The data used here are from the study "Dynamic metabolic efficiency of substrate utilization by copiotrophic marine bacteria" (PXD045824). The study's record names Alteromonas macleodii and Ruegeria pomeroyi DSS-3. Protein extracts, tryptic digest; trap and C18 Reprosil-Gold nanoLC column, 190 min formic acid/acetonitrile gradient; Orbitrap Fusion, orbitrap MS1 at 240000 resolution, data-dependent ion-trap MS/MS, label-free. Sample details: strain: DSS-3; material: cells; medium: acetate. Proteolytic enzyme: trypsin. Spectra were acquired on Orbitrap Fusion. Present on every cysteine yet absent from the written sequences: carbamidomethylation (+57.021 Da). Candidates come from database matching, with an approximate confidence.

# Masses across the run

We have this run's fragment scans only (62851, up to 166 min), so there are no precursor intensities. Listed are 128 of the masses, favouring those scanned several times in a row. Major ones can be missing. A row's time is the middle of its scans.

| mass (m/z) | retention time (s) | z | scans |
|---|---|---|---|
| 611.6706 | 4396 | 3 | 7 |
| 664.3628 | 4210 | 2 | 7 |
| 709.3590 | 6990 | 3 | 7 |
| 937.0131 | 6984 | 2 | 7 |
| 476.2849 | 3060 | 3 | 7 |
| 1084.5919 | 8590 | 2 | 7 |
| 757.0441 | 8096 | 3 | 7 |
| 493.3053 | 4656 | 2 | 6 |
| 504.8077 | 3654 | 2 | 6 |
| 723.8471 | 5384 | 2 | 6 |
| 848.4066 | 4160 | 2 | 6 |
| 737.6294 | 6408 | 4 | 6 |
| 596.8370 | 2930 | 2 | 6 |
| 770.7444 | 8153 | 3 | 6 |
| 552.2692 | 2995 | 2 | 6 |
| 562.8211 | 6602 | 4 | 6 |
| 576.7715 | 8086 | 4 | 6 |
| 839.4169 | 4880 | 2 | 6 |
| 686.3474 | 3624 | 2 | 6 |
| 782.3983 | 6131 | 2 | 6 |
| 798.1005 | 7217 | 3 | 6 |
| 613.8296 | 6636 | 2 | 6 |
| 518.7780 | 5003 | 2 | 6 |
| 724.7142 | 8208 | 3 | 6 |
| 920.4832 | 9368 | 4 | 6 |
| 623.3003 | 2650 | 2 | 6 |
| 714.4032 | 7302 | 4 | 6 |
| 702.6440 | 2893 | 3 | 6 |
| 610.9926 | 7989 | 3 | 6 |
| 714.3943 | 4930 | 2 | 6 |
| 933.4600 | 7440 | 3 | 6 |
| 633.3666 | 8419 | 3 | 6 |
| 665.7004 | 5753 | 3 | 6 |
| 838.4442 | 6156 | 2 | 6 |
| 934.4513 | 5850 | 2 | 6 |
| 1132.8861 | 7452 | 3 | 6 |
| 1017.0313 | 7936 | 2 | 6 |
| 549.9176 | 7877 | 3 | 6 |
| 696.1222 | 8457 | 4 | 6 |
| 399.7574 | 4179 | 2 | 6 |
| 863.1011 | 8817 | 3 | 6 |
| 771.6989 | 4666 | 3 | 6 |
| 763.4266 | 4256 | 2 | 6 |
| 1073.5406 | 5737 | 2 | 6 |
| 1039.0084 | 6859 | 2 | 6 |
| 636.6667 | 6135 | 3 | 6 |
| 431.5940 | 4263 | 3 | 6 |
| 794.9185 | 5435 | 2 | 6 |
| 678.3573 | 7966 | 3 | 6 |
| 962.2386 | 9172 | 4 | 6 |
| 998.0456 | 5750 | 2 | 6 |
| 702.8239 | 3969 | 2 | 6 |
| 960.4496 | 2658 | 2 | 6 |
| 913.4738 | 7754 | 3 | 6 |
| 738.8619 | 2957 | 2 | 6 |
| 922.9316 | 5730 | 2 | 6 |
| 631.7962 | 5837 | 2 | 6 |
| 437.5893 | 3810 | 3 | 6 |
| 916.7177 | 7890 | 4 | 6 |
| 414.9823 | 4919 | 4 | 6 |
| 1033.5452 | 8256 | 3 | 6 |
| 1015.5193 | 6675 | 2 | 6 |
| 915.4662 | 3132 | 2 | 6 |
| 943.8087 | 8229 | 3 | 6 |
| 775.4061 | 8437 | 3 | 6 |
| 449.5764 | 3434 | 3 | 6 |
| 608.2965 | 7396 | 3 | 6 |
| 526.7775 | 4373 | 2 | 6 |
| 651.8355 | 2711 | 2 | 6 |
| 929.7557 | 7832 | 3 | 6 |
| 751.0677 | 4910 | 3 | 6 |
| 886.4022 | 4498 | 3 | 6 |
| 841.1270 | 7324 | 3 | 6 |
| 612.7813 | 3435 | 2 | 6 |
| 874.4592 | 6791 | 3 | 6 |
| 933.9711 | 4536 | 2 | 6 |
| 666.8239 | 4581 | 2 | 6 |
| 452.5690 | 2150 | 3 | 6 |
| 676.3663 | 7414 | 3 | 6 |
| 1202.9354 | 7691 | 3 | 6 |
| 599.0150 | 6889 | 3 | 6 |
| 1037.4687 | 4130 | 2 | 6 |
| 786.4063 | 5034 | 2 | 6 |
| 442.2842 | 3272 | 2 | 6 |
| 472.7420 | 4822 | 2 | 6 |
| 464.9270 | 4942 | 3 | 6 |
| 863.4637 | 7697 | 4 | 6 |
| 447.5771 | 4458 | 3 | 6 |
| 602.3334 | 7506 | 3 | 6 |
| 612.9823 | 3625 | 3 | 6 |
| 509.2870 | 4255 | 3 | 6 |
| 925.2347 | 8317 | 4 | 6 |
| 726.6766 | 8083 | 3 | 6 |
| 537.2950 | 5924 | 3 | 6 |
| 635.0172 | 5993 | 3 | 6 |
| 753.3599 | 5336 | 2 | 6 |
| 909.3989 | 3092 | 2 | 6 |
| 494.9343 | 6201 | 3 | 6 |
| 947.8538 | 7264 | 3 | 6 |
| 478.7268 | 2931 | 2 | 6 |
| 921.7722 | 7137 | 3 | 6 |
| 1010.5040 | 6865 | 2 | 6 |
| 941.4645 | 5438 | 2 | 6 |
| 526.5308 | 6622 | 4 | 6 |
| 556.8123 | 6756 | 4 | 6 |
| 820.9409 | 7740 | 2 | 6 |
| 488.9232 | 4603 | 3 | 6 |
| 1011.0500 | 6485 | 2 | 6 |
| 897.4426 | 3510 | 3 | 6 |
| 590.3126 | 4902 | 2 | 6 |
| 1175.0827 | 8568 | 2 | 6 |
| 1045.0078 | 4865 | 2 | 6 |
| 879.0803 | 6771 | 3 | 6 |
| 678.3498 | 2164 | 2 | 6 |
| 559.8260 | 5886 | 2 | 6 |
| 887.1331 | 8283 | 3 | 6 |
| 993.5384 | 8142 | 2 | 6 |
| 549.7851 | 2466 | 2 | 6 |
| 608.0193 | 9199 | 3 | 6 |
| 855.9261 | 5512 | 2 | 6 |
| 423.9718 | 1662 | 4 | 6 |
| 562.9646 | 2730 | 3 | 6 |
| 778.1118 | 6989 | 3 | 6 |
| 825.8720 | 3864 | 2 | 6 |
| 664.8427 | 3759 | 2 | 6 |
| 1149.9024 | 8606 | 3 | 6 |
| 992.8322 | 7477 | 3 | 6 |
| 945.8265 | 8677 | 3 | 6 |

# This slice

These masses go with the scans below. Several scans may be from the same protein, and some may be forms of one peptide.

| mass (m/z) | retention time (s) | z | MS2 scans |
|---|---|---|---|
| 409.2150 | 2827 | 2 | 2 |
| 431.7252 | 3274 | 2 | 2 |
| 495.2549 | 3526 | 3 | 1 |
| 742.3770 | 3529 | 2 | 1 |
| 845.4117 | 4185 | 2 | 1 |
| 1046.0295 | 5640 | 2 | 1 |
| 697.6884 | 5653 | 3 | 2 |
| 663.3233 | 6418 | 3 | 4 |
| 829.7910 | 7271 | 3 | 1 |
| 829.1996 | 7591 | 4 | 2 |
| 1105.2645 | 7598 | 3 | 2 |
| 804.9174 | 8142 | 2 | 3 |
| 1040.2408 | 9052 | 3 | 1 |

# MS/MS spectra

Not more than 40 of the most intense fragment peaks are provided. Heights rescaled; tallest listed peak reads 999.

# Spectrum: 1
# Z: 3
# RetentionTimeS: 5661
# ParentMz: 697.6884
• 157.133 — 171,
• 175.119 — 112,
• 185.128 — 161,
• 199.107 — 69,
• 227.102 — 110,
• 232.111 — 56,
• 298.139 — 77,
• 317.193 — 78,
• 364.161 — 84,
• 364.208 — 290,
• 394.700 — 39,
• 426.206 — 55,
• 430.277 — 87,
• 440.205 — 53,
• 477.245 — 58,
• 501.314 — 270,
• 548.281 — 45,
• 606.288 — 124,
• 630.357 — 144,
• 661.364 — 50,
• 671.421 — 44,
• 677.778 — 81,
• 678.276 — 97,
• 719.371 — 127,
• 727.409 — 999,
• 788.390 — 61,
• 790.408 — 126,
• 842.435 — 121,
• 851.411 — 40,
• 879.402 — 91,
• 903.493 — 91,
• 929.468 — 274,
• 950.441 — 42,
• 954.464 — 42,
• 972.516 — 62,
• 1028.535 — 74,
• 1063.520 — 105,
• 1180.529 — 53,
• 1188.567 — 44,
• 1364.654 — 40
Fragment matches: {"175.119": "y1", "317.193": "y3", "430.277": "y4", "501.314": "y5", "630.357": "y6", "727.409": "y7", "364.208": "y7^2", "842.435": "y8", "929.468": "y9", "1028.535": "y10", "1188.567": "y11", "185.128": "b2", "548.281": "b5", "661.364": "b6", "790.408": "b7", "903.493": "b8", "1063.520": "b9", "1364.654": "b12", "157.133": "a2", "199.107": "internal PE-CO", "227.102": "internal PE", "298.139": "internal APE", "364.161": "internal PEH", "477.245": "internal PEHL", "606.288": "internal PEHLE", "719.371": "internal PEHLEL"}
Candidate: IAPEHLELCVSDPEALAAR, very high
Protein: Histidinol dehydrogenase (hisD, Q5LL27)

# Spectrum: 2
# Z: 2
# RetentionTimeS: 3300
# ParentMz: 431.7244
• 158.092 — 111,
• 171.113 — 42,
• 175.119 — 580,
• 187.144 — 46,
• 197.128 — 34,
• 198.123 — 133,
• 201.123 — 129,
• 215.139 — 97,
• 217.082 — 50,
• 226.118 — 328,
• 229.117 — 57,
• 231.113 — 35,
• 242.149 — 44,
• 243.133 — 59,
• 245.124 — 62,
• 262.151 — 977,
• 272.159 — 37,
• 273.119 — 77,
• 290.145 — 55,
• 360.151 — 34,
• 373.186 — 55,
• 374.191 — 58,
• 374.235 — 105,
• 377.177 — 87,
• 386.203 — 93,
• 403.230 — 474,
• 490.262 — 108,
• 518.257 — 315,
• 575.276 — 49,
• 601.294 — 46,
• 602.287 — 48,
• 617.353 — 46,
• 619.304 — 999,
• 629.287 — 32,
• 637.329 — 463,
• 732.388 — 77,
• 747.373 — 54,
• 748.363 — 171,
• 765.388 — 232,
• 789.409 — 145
Fragment matches: {"175.119": "y1", "262.151": "y2", "377.177": "y3", "490.262": "y4", "637.329": "y5", "765.388": "y6", "226.118": "b2", "373.186": "b3", "601.294": "b5", "158.092": "y1-NH3", "245.124": "y2-NH3", "360.151": "y3-NH3", "747.373": "y6-H2O", "748.363": "y6-NH3", "374.191": "y6-H2O^2", "198.123": "a2", "201.123": "internal LD-CO", "229.117": "internal LD"}
Candidate: PQFLDSR, very high
Protein: Histidinol dehydrogenase (hisD, Q5LL27)
Apparently also in the isolation window: AGITDLDR, 2+, precursor 430.73. Ions: b3 242.149, y2 290.145, y3 403.230, y4 518.257, y5 619.304, y6 732.388, y7 789.409

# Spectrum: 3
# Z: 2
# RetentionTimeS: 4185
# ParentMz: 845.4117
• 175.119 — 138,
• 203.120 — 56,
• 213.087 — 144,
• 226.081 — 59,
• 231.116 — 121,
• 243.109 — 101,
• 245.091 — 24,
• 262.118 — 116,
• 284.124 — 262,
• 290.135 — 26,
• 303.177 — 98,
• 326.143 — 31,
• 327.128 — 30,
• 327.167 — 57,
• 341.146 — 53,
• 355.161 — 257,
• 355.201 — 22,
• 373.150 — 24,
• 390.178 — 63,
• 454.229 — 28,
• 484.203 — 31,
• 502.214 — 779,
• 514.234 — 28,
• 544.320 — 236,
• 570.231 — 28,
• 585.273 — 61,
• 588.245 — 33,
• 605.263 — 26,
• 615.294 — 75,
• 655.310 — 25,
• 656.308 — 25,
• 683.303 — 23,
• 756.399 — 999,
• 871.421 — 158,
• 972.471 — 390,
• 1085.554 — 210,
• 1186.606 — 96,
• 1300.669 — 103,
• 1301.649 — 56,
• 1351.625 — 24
Fragment matches: {"175.119": "y1", "303.177": "y2", "544.320": "y4", "756.399": "y6", "871.421": "y7", "972.471": "y8", "1085.554": "y9", "1186.606": "y10", "262.118": "b2", "390.178": "b3", "605.263": "b5", "245.091": "b2-NH3", "373.150": "b3-NH3", "588.245": "b5-NH3", "213.087": "internal DP", "243.109": "internal NQ", "341.146": "internal PDQ", "454.229": "internal PDQI"}
Candidate: FNQNTITDPDQIQR, very high
Protein: Transcriptional regulator, IclR family (SPOA0268, Q5LKW1)

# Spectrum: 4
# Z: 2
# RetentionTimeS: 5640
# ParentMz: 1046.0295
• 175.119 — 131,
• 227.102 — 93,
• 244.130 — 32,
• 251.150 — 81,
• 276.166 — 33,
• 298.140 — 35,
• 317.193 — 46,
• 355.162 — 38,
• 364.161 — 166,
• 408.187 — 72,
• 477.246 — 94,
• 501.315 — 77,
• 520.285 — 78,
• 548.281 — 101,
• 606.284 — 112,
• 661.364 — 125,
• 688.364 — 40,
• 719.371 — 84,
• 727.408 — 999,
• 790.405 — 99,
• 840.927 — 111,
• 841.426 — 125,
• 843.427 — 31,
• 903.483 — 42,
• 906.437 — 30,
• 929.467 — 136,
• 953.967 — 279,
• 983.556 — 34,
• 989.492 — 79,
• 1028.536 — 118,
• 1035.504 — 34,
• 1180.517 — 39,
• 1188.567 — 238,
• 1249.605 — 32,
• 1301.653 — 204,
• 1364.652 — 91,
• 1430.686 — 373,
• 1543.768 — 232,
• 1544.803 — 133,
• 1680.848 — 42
The same neutral mass as scan 1, at another charge and at about the same time. Shared peaks include scan 1's b12, y1, y3, y5, y7, y9, y10 and y11.
Fragment matches: {"175.119": "y1", "317.193": "y3", "501.315": "y5", "727.408": "y7", "929.467": "y9", "1028.536": "y10", "1188.567": "y11", "1301.653": "y12", "1430.686": "y13", "1543.768": "y14", "1680.848": "y15", "840.927": "y15^2", "953.967": "y17^2", "989.492": "y18^2", "548.281": "b5", "661.364": "b6", "790.405": "b7", "903.483": "b8", "1249.605": "b11", "1364.652": "b12", "520.285": "a5", "227.102": "internal PE", "251.150": "internal HL", "298.140": "internal APE", "364.161": "internal PEH", "477.246": "internal PEHL", "606.284": "internal PEHLE", "719.371": "internal PEHLEL", "841.426": "y15^2+i"}
Candidate: IAPEHLELCVSDPEALAAR, very high
Protein: Histidinol dehydrogenase (hisD, Q5LL27)

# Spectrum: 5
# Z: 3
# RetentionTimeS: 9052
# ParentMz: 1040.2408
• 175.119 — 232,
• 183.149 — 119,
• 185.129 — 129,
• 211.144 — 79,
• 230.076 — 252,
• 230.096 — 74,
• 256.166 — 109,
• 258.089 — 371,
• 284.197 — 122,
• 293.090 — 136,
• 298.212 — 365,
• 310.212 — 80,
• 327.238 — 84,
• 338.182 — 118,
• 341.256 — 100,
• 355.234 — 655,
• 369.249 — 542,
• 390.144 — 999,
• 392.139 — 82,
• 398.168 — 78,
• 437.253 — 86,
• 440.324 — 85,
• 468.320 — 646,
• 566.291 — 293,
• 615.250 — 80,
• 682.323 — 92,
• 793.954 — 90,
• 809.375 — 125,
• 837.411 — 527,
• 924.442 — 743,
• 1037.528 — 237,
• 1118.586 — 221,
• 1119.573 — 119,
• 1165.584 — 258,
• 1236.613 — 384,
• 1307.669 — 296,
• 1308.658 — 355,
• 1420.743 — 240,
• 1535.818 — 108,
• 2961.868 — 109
Fragment matches: {"175.119": "y1", "338.182": "y2", "437.253": "y3", "566.291": "y4", "837.411": "y7", "924.442": "y8", "1037.528": "y9", "1165.584": "y10", "1236.613": "y11", "1307.669": "y12", "1420.743": "y13", "185.129": "b2", "298.212": "b3", "369.249": "b4", "468.320": "b5", "341.256": "a4", "440.324": "a5", "183.149": "internal PL-CO", "211.144": "internal PL", "256.166": "internal AIA", "284.197": "internal IAV", "310.212": "internal PLV", "355.234": "internal AIAV", "398.168": "internal PDGQ"}
Candidate: LAIAVPTPDGQVNPLVLLAAQISGVDEVYR, very high
Protein: Histidinol dehydrogenase (hisD, Q5LL27)

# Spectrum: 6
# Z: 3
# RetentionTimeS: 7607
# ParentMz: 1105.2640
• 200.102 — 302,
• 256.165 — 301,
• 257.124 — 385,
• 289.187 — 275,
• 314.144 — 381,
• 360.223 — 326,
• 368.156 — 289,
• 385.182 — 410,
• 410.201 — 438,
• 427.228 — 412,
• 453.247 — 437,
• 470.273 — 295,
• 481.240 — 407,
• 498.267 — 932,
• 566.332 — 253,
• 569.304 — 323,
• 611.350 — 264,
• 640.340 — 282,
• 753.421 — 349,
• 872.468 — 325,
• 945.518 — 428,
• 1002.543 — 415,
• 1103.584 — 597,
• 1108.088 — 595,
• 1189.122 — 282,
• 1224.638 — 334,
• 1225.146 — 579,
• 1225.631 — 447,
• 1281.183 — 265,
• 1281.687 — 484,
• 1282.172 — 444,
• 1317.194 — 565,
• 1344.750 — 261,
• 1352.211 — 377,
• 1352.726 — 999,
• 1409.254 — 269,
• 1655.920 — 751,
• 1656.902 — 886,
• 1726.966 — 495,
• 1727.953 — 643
Fragment matches: {"289.187": "y3", "360.223": "y4", "945.518": "y10", "1002.543": "y11", "1103.584": "y12", "1344.750": "y14", "1655.920": "y17", "1726.966": "y18", "1189.122": "y24^2", "1224.638": "y25^2", "1281.183": "y26^2", "1352.211": "y28^2", "427.228": "b5", "498.267": "b6", "611.350": "b7", "753.421": "b9", "410.201": "b5-NH3", "481.240": "b6-NH3", "1225.146": "b26-NH3^2", "470.273": "a6", "200.102": "internal AQ", "256.165": "internal AIA", "257.124": "internal GAQ", "314.144": "internal GGAQ", "1281.687": "y26^2+i"}
Candidate: IGGAQAIAALAYGTDTIAPVDKITGPGNAFVAAAK, high
Protein: Histidinol dehydrogenase (hisD, Q5LL27)

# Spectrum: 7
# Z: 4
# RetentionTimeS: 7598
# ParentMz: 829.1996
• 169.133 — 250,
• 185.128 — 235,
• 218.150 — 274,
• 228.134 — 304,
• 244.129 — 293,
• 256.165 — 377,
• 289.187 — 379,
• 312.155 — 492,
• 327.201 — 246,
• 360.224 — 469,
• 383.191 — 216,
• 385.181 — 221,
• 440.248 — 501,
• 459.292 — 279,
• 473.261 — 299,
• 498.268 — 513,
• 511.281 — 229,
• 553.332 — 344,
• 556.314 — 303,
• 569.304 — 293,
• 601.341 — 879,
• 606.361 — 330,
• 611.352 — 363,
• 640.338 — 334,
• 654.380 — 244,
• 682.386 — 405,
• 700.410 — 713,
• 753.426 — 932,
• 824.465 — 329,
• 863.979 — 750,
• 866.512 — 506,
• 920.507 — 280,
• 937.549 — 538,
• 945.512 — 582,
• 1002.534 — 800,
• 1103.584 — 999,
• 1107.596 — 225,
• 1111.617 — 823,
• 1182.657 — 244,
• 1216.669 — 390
Same neutral mass as scan 6, at another charge and at about the same time. Recurring here: that scan's b6, b7, b9, y3, y4, y10, y11 and y12.
Fragment matches: {"218.150": "y2", "289.187": "y3", "360.224": "y4", "459.292": "y5", "606.361": "y6", "945.512": "y10", "473.261": "y10^2", "1002.534": "y11", "1103.584": "y12", "1216.669": "y13", "863.979": "y18^2", "1107.596": "y23^2", "228.134": "b3", "498.268": "b6", "611.352": "b7", "682.386": "b8", "753.426": "b9", "866.512": "b10", "937.549": "b11", "185.128": "internal AI", "244.129": "internal DK", "256.165": "internal AIA", "312.155": "internal PVD", "327.201": "internal AIAA", "383.191": "internal APVD", "440.248": "internal PVDK", "553.332": "internal PVDKI", "654.380": "internal PVDKIT"}
Candidate: IGGAQAIAALAYGTDTIAPVDKITGPGNAFVAAAK, very high
Protein: Histidinol dehydrogenase (hisD, Q5LL27)

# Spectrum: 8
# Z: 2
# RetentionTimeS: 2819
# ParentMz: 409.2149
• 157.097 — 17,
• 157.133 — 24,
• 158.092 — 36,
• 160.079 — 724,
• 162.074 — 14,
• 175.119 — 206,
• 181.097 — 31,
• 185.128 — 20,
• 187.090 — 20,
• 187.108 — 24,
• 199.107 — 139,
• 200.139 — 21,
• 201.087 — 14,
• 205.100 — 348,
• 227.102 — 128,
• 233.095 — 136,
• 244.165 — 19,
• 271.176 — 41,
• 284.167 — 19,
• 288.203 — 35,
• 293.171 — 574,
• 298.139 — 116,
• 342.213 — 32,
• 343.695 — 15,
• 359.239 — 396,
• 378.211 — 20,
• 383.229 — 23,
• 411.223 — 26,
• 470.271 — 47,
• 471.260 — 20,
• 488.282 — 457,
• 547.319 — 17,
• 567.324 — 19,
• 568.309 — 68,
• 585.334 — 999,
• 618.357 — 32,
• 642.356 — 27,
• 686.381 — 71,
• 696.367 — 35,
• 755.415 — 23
Fragment matches: {"175.119": "y1", "288.203": "y2", "359.239": "y3", "488.282": "y4", "585.334": "y5", "293.171": "y5^2", "686.381": "y6", "343.695": "y6^2", "233.095": "b2", "158.092": "y1-NH3", "271.176": "y2-NH3", "342.213": "y3-NH3", "470.271": "y4-H2O", "471.260": "y4-NH3", "567.324": "y5-H2O", "568.309": "y5-NH3", "284.167": "y5-H2O^2", "205.100": "a2", "157.133": "internal AL-CO", "181.097": "internal TP-H2O", "185.128": "internal AL", "199.107": "internal TP", "201.087": "internal EA", "227.102": "internal PE", "298.139": "internal PEA", "411.223": "internal PEAL"}
Candidate: MTPEALR, very high
Protein: Histidinol dehydrogenase (hisD, Q5LL27)

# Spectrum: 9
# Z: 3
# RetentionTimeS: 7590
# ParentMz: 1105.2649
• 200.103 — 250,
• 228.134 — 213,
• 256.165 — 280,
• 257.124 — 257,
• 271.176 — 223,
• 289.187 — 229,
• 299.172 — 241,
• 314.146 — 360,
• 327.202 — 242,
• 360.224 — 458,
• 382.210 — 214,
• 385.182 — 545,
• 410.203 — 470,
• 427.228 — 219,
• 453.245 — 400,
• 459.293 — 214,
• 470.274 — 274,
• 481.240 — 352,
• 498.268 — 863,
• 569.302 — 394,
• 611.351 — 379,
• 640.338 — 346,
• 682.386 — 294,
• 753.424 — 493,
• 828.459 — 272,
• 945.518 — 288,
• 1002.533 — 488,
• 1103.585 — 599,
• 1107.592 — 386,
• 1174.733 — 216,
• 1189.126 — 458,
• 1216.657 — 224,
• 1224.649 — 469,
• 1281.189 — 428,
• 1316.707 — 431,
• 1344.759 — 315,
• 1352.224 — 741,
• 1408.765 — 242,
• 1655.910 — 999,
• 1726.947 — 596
The same precursor as scan 6 and at about the same time. The peaks in common include that scan's y12, y14, y17, y18, y24^2, y25^2, y26^2 and y28^2.
Fragment matches: {"289.187": "y3", "360.224": "y4", "459.293": "y5", "945.518": "y10", "1002.533": "y11", "1103.585": "y12", "1344.759": "y14", "1655.910": "y17", "828.459": "y17^2", "1726.947": "y18", "1107.592": "y23^2", "1189.126": "y24^2", "1224.649": "y25^2", "1281.189": "y26^2", "1316.707": "y27^2", "1352.224": "y28^2", "1408.765": "y29^2", "228.134": "b3", "299.172": "b4", "427.228": "b5", "498.268": "b6", "611.351": "b7", "682.386": "b8", "753.424": "b9", "271.176": "y3-H2O", "410.203": "b5-NH3", "481.240": "b6-NH3", "470.274": "a6", "200.103": "internal AQ", "256.165": "internal AIA", "257.124": "internal GAQ", "314.146": "internal GGAQ", "327.202": "internal AIAA"}
Candidate: IGGAQAIAALAYGTDTIAPVDKITGPGNAFVAAAK, very high
Protein: Histidinol dehydrogenase (hisD, Q5LL27)

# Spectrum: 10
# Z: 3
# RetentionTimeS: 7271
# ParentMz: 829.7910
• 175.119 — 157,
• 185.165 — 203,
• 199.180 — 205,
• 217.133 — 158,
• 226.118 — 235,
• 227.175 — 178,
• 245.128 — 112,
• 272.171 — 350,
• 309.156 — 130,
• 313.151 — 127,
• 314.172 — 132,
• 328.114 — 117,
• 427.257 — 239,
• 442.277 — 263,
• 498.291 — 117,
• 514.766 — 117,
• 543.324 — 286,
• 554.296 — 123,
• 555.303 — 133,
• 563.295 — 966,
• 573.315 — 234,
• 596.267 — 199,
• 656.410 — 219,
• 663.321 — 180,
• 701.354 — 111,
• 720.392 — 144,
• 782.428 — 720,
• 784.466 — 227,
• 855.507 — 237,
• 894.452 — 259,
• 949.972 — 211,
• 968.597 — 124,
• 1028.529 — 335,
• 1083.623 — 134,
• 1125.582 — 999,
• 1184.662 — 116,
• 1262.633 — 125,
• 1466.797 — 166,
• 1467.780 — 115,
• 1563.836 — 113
Fragment matches: {"175.119": "y1", "272.171": "y2", "442.277": "y4", "543.324": "y5", "656.410": "y6", "784.466": "y7", "855.507": "y8", "968.597": "y9", "1083.623": "y10", "1184.662": "y11", "1466.797": "y14", "1563.836": "y15", "782.428": "y15^2", "227.175": "b2", "427.257": "b4", "199.180": "a2", "309.156": "internal NPP", "314.172": "internal LEA", "596.267": "internal PPNATD"}
Candidate: LLEAIAGAANPPNATDLAQLTGLPR, very high
Protein: Transcriptional regulator, IclR family (SPOA0268, Q5LKW1)

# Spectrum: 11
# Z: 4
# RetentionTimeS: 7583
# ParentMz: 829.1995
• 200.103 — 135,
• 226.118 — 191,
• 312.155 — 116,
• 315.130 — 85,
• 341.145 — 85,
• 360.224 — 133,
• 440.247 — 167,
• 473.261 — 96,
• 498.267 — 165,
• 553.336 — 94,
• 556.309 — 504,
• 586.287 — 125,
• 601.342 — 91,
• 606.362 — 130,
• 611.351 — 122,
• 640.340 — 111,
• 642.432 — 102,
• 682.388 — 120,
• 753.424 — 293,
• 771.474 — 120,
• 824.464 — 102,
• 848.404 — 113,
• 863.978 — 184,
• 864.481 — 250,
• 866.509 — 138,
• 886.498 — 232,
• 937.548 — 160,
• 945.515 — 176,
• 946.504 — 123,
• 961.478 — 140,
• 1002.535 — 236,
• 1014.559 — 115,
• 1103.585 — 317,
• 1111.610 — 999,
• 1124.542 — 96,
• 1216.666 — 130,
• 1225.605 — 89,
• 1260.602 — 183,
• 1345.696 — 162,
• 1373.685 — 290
The same precursor as scan 7 and at about the same time. The peaks in common include scan 7's y4, y6, y10, y10^2, y11, y12, y13 and y18^2.
Fragment matches: {"360.224": "y4", "606.362": "y6", "945.515": "y10", "473.261": "y10^2", "1002.535": "y11", "1103.585": "y12", "1216.666": "y13", "863.978": "y18^2", "498.267": "b6", "611.351": "b7", "682.388": "b8", "753.424": "b9", "866.509": "b10", "937.548": "b11", "312.155": "internal PVD", "440.247": "internal PVDK", "553.336": "internal PVDKI", "864.481": "y18^2+i"}
Candidate: IGGAQAIAALAYGTDTIAPVDKITGPGNAFVAAAK, high
Protein: Histidinol dehydrogenase (hisD, Q5LL27)
Apparently also in the isolation window: AQDPFRPFETALPQDEALAVLR, 3+, precursor 828.77. Ions: b2 200.103, b3 315.130, y6 642.432, y7 771.474, y8 886.498, y9 1014.559, y10 1111.610, b11 1260.602, b12 1373.685

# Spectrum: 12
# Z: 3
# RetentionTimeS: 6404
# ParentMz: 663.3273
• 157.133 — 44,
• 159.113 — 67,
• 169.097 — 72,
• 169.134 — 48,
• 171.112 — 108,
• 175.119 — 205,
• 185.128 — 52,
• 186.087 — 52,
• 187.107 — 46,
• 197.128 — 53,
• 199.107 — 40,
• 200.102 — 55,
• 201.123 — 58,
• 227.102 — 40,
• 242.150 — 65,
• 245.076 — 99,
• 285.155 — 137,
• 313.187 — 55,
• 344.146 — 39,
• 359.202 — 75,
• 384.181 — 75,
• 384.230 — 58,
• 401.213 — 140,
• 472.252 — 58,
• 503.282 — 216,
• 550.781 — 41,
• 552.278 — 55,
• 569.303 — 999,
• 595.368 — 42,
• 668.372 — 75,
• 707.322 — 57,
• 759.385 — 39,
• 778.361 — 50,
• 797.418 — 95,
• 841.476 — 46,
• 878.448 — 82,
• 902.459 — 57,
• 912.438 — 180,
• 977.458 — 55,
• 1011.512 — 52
Fragment matches: {"175.119": "y1", "401.213": "y3", "472.252": "y4", "569.303": "y5", "285.155": "y5^2", "668.372": "y6", "797.418": "y7", "912.438": "y8", "1011.512": "y9", "707.322": "b6", "778.361": "b7", "977.458": "b9", "552.278": "y5-NH3", "157.133": "internal IA-CO", "169.097": "internal PA", "169.134": "internal VP-CO", "171.112": "internal AV", "185.128": "internal IA", "197.128": "internal VP", "199.107": "internal PE-CO", "200.102": "internal AQ", "227.102": "internal PE", "245.076": "internal DE", "313.187": "internal IAQ", "344.146": "internal VDE"}
Candidate: FSTEEIAQAVDEVPAPER, very high
Protein: Histidinol dehydrogenase (hisD, Q5LL27)

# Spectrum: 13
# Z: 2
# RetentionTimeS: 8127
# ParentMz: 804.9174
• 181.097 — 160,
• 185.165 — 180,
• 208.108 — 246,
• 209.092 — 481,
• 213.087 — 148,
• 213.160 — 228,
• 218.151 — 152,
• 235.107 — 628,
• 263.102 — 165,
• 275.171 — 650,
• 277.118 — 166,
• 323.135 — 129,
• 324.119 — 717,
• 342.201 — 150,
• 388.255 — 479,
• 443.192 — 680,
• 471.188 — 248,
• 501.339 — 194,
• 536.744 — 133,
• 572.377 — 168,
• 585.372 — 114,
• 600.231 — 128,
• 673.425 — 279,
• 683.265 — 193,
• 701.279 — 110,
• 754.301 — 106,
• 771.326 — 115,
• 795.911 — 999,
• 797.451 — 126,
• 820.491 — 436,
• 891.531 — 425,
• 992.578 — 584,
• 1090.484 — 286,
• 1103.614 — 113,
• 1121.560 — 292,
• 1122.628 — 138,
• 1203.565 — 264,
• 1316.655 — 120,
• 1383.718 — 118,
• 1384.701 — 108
Fragment matches: {"218.151": "y2", "275.171": "y3", "388.255": "y4", "501.339": "y5", "572.377": "y6", "673.425": "y7", "820.491": "y8", "891.531": "y9", "992.578": "y10", "1383.718": "y13", "1103.614": "y11-H2O", "208.108": "b2-H2O", "209.092": "b2-NH3", "323.135": "b3-H2O", "324.119": "b3-NH3", "471.188": "b4-NH3", "600.231": "b5-NH3", "701.279": "b6-NH3", "771.326": "b7-H2O", "1090.484": "b10-H2O", "1203.565": "b11-H2O", "1316.655": "b12-H2O", "795.911": "precursor-H2O^2", "213.087": "internal PD", "235.107": "internal DF-CO", "263.102": "internal DF", "277.118": "internal FE"}
Candidate: QPDFETAFTALLGAK, very high
Protein: Histidinol dehydrogenase (hisD, Q5LL27)

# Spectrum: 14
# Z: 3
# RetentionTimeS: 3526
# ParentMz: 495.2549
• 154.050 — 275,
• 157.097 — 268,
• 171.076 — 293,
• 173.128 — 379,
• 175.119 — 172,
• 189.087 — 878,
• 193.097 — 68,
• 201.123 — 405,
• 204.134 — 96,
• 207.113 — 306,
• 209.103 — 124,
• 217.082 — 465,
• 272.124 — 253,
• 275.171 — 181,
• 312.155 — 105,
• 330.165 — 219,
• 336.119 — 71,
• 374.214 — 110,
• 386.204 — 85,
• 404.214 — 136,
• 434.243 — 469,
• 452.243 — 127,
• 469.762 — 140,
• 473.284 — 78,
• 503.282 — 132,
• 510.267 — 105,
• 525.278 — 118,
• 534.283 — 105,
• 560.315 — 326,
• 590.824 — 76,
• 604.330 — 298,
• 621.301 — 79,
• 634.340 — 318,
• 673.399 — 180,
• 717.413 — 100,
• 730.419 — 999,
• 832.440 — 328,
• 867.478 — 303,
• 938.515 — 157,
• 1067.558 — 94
Fragment matches: {"175.119": "y1", "374.214": "y3", "473.284": "y4", "560.315": "y5", "673.399": "y6", "730.419": "y7", "867.478": "y8", "434.243": "y8^2", "938.515": "y9", "469.762": "y9^2", "1067.558": "y10", "534.283": "y10^2", "590.824": "y11^2", "634.340": "y12^2", "217.082": "b2", "525.278": "y10-H2O^2", "189.087": "a2", "173.128": "internal SL-CO", "201.123": "internal SL", "209.103": "internal AH", "312.155": "internal ESL-H2O", "330.165": "internal ESL", "386.204": "internal SVQA"}
Candidate: SESLEAHGLSVQAR, very high
Protein: Histidinol dehydrogenase (hisD, Q5LL27)
Apparently also in the isolation window: GVDLTVEAGK, 2+, precursor 494.77. Ions: b2 157.097, y2 204.134, b3 272.124, y3 275.171, y4 404.214, y5 503.282, y6 604.330, y7 717.413, y8 832.440

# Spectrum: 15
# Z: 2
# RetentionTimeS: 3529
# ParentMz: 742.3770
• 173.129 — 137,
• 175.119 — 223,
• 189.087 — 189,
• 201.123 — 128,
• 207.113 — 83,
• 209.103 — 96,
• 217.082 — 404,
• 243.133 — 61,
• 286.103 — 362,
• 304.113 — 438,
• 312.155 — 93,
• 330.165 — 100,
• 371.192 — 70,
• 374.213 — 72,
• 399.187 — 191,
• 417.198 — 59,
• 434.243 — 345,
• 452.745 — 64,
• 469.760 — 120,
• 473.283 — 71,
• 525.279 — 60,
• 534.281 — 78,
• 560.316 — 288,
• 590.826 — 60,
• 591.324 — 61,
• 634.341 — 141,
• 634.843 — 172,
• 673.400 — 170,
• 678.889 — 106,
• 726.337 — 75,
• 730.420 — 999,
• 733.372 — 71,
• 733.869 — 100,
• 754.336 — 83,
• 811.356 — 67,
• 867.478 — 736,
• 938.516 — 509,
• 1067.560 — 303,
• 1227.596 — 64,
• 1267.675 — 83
The same neutral mass as scan 14, at another charge and at about the same time. Shared peaks include that scan's y8, y8^2, y9, y9^2, y10, y10^2, y11^2 and y12^2.
Fragment matches: {"175.119": "y1", "374.213": "y3", "473.283": "y4", "560.316": "y5", "673.400": "y6", "730.420": "y7", "867.478": "y8", "434.243": "y8^2", "938.516": "y9", "469.760": "y9^2", "1067.560": "y10", "534.281": "y10^2", "590.826": "y11^2", "1267.675": "y12", "634.341": "y12^2", "217.082": "b2", "304.113": "b3", "417.198": "b4", "754.336": "b7", "811.356": "b8", "525.279": "y10-H2O^2", "286.103": "b3-H2O", "399.187": "b4-H2O", "189.087": "a2", "726.337": "a7", "733.372": "precursor-H2O^2", "733.869": "precursor-NH3^2", "173.129": "internal SL-CO", "201.123": "internal SL", "209.103": "internal AH", "243.133": "internal LE", "312.155": "internal ESL-H2O", "330.165": "internal ESL", "591.324": "y11^2+i", "634.843": "y12^2+i"}
Candidate: SESLEAHGLSVQAR, very high
Protein: Histidinol dehydrogenase (hisD, Q5LL27)

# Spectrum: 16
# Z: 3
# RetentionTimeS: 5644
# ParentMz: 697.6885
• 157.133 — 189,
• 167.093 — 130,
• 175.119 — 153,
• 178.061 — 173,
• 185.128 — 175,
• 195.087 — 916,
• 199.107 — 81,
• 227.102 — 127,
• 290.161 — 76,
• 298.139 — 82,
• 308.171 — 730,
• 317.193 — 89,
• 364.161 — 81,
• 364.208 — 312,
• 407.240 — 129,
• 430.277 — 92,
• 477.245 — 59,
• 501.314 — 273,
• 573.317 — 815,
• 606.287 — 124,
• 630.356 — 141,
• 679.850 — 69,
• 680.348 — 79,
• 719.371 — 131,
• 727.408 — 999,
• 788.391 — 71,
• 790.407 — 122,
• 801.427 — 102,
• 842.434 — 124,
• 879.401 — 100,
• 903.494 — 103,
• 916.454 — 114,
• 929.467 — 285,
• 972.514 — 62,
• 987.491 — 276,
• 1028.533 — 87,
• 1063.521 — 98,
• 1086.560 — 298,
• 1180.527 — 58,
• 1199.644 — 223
The same precursor as scan 1 and at about the same time. The peaks in common include scan 1's y4, y5, y6, y7, y7^2, y8, y9 and y10.
Fragment matches: {"175.119": "y1", "317.193": "y3", "430.277": "y4", "501.314": "y5", "630.356": "y6", "727.408": "y7", "364.208": "y7^2", "842.434": "y8", "929.467": "y9", "1028.533": "y10", "185.128": "b2", "790.407": "b7", "903.494": "b8", "1063.521": "b9", "157.133": "a2", "298.139": "internal APE", "364.161": "internal PEH", "477.245": "internal PEHL", "606.287": "internal PEHLE", "719.371": "internal PEHLEL"}
Candidate: IAPEHLELCVSDPEALAAR, very high
Protein: Histidinol dehydrogenase (hisD, Q5LL27)
Apparently also in the isolation window: GHLVADLDPLGMR, 2+, precursor 697.37. Ions: b2 195.087, b3 308.171, b4 407.240, y5 573.317, y7 801.427, y8 916.454, y9 987.491, y10 1086.560, y11 1199.644

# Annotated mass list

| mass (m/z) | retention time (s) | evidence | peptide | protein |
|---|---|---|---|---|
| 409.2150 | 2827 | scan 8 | MTPEALR | hisD |
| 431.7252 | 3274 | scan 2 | PQFLDSR | hisD |
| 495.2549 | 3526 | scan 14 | SESLEAHGLSVQAR | hisD |
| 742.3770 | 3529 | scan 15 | SESLEAHGLSVQAR | hisD |
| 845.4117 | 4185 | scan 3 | FNQNTITDPDQIQR | Transcriptional regulator, IclR family (Q5LKW1) |
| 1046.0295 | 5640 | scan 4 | IAPEHLELCVSDPEALAAR | hisD |
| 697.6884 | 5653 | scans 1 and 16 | IAPEHLELCVSDPEALAAR | hisD |
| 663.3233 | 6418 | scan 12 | FSTEEIAQAVDEVPAPER | hisD |
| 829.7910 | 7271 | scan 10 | LLEAIAGAANPPNATDLAQLTGLPR | Transcriptional regulator, IclR family (Q5LKW1) |
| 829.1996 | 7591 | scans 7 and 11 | IGGAQAIAALAYGTDTIAPVDKITGPGNAFVAAAK | hisD |
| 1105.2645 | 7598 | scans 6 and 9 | IGGAQAIAALAYGTDTIAPVDKITGPGNAFVAAAK | hisD |
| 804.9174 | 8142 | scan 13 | QPDFETAFTALLGAK | hisD |
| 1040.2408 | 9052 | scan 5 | LAIAVPTPDGQVNPLVLLAAQISGVDEVYR | hisD |

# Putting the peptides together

- Scans 1, 2, 4, 5, 6, 7, 8, 9, 11, 12, 13, 14, 15 and 16: 8 peptides of Histidinol dehydrogenase (hisD, Q5LL27). These scans cover residues 2-23, 68-85, 157-221, 324-342, 396-402 and 414-427 of its 433 residues.
- Scans 3 and 10: 2 peptides of Transcriptional regulator, IclR family (SPOA0268, Q5LKW1). These scans cover residues 8-32 and 159-172 of its 270 residues.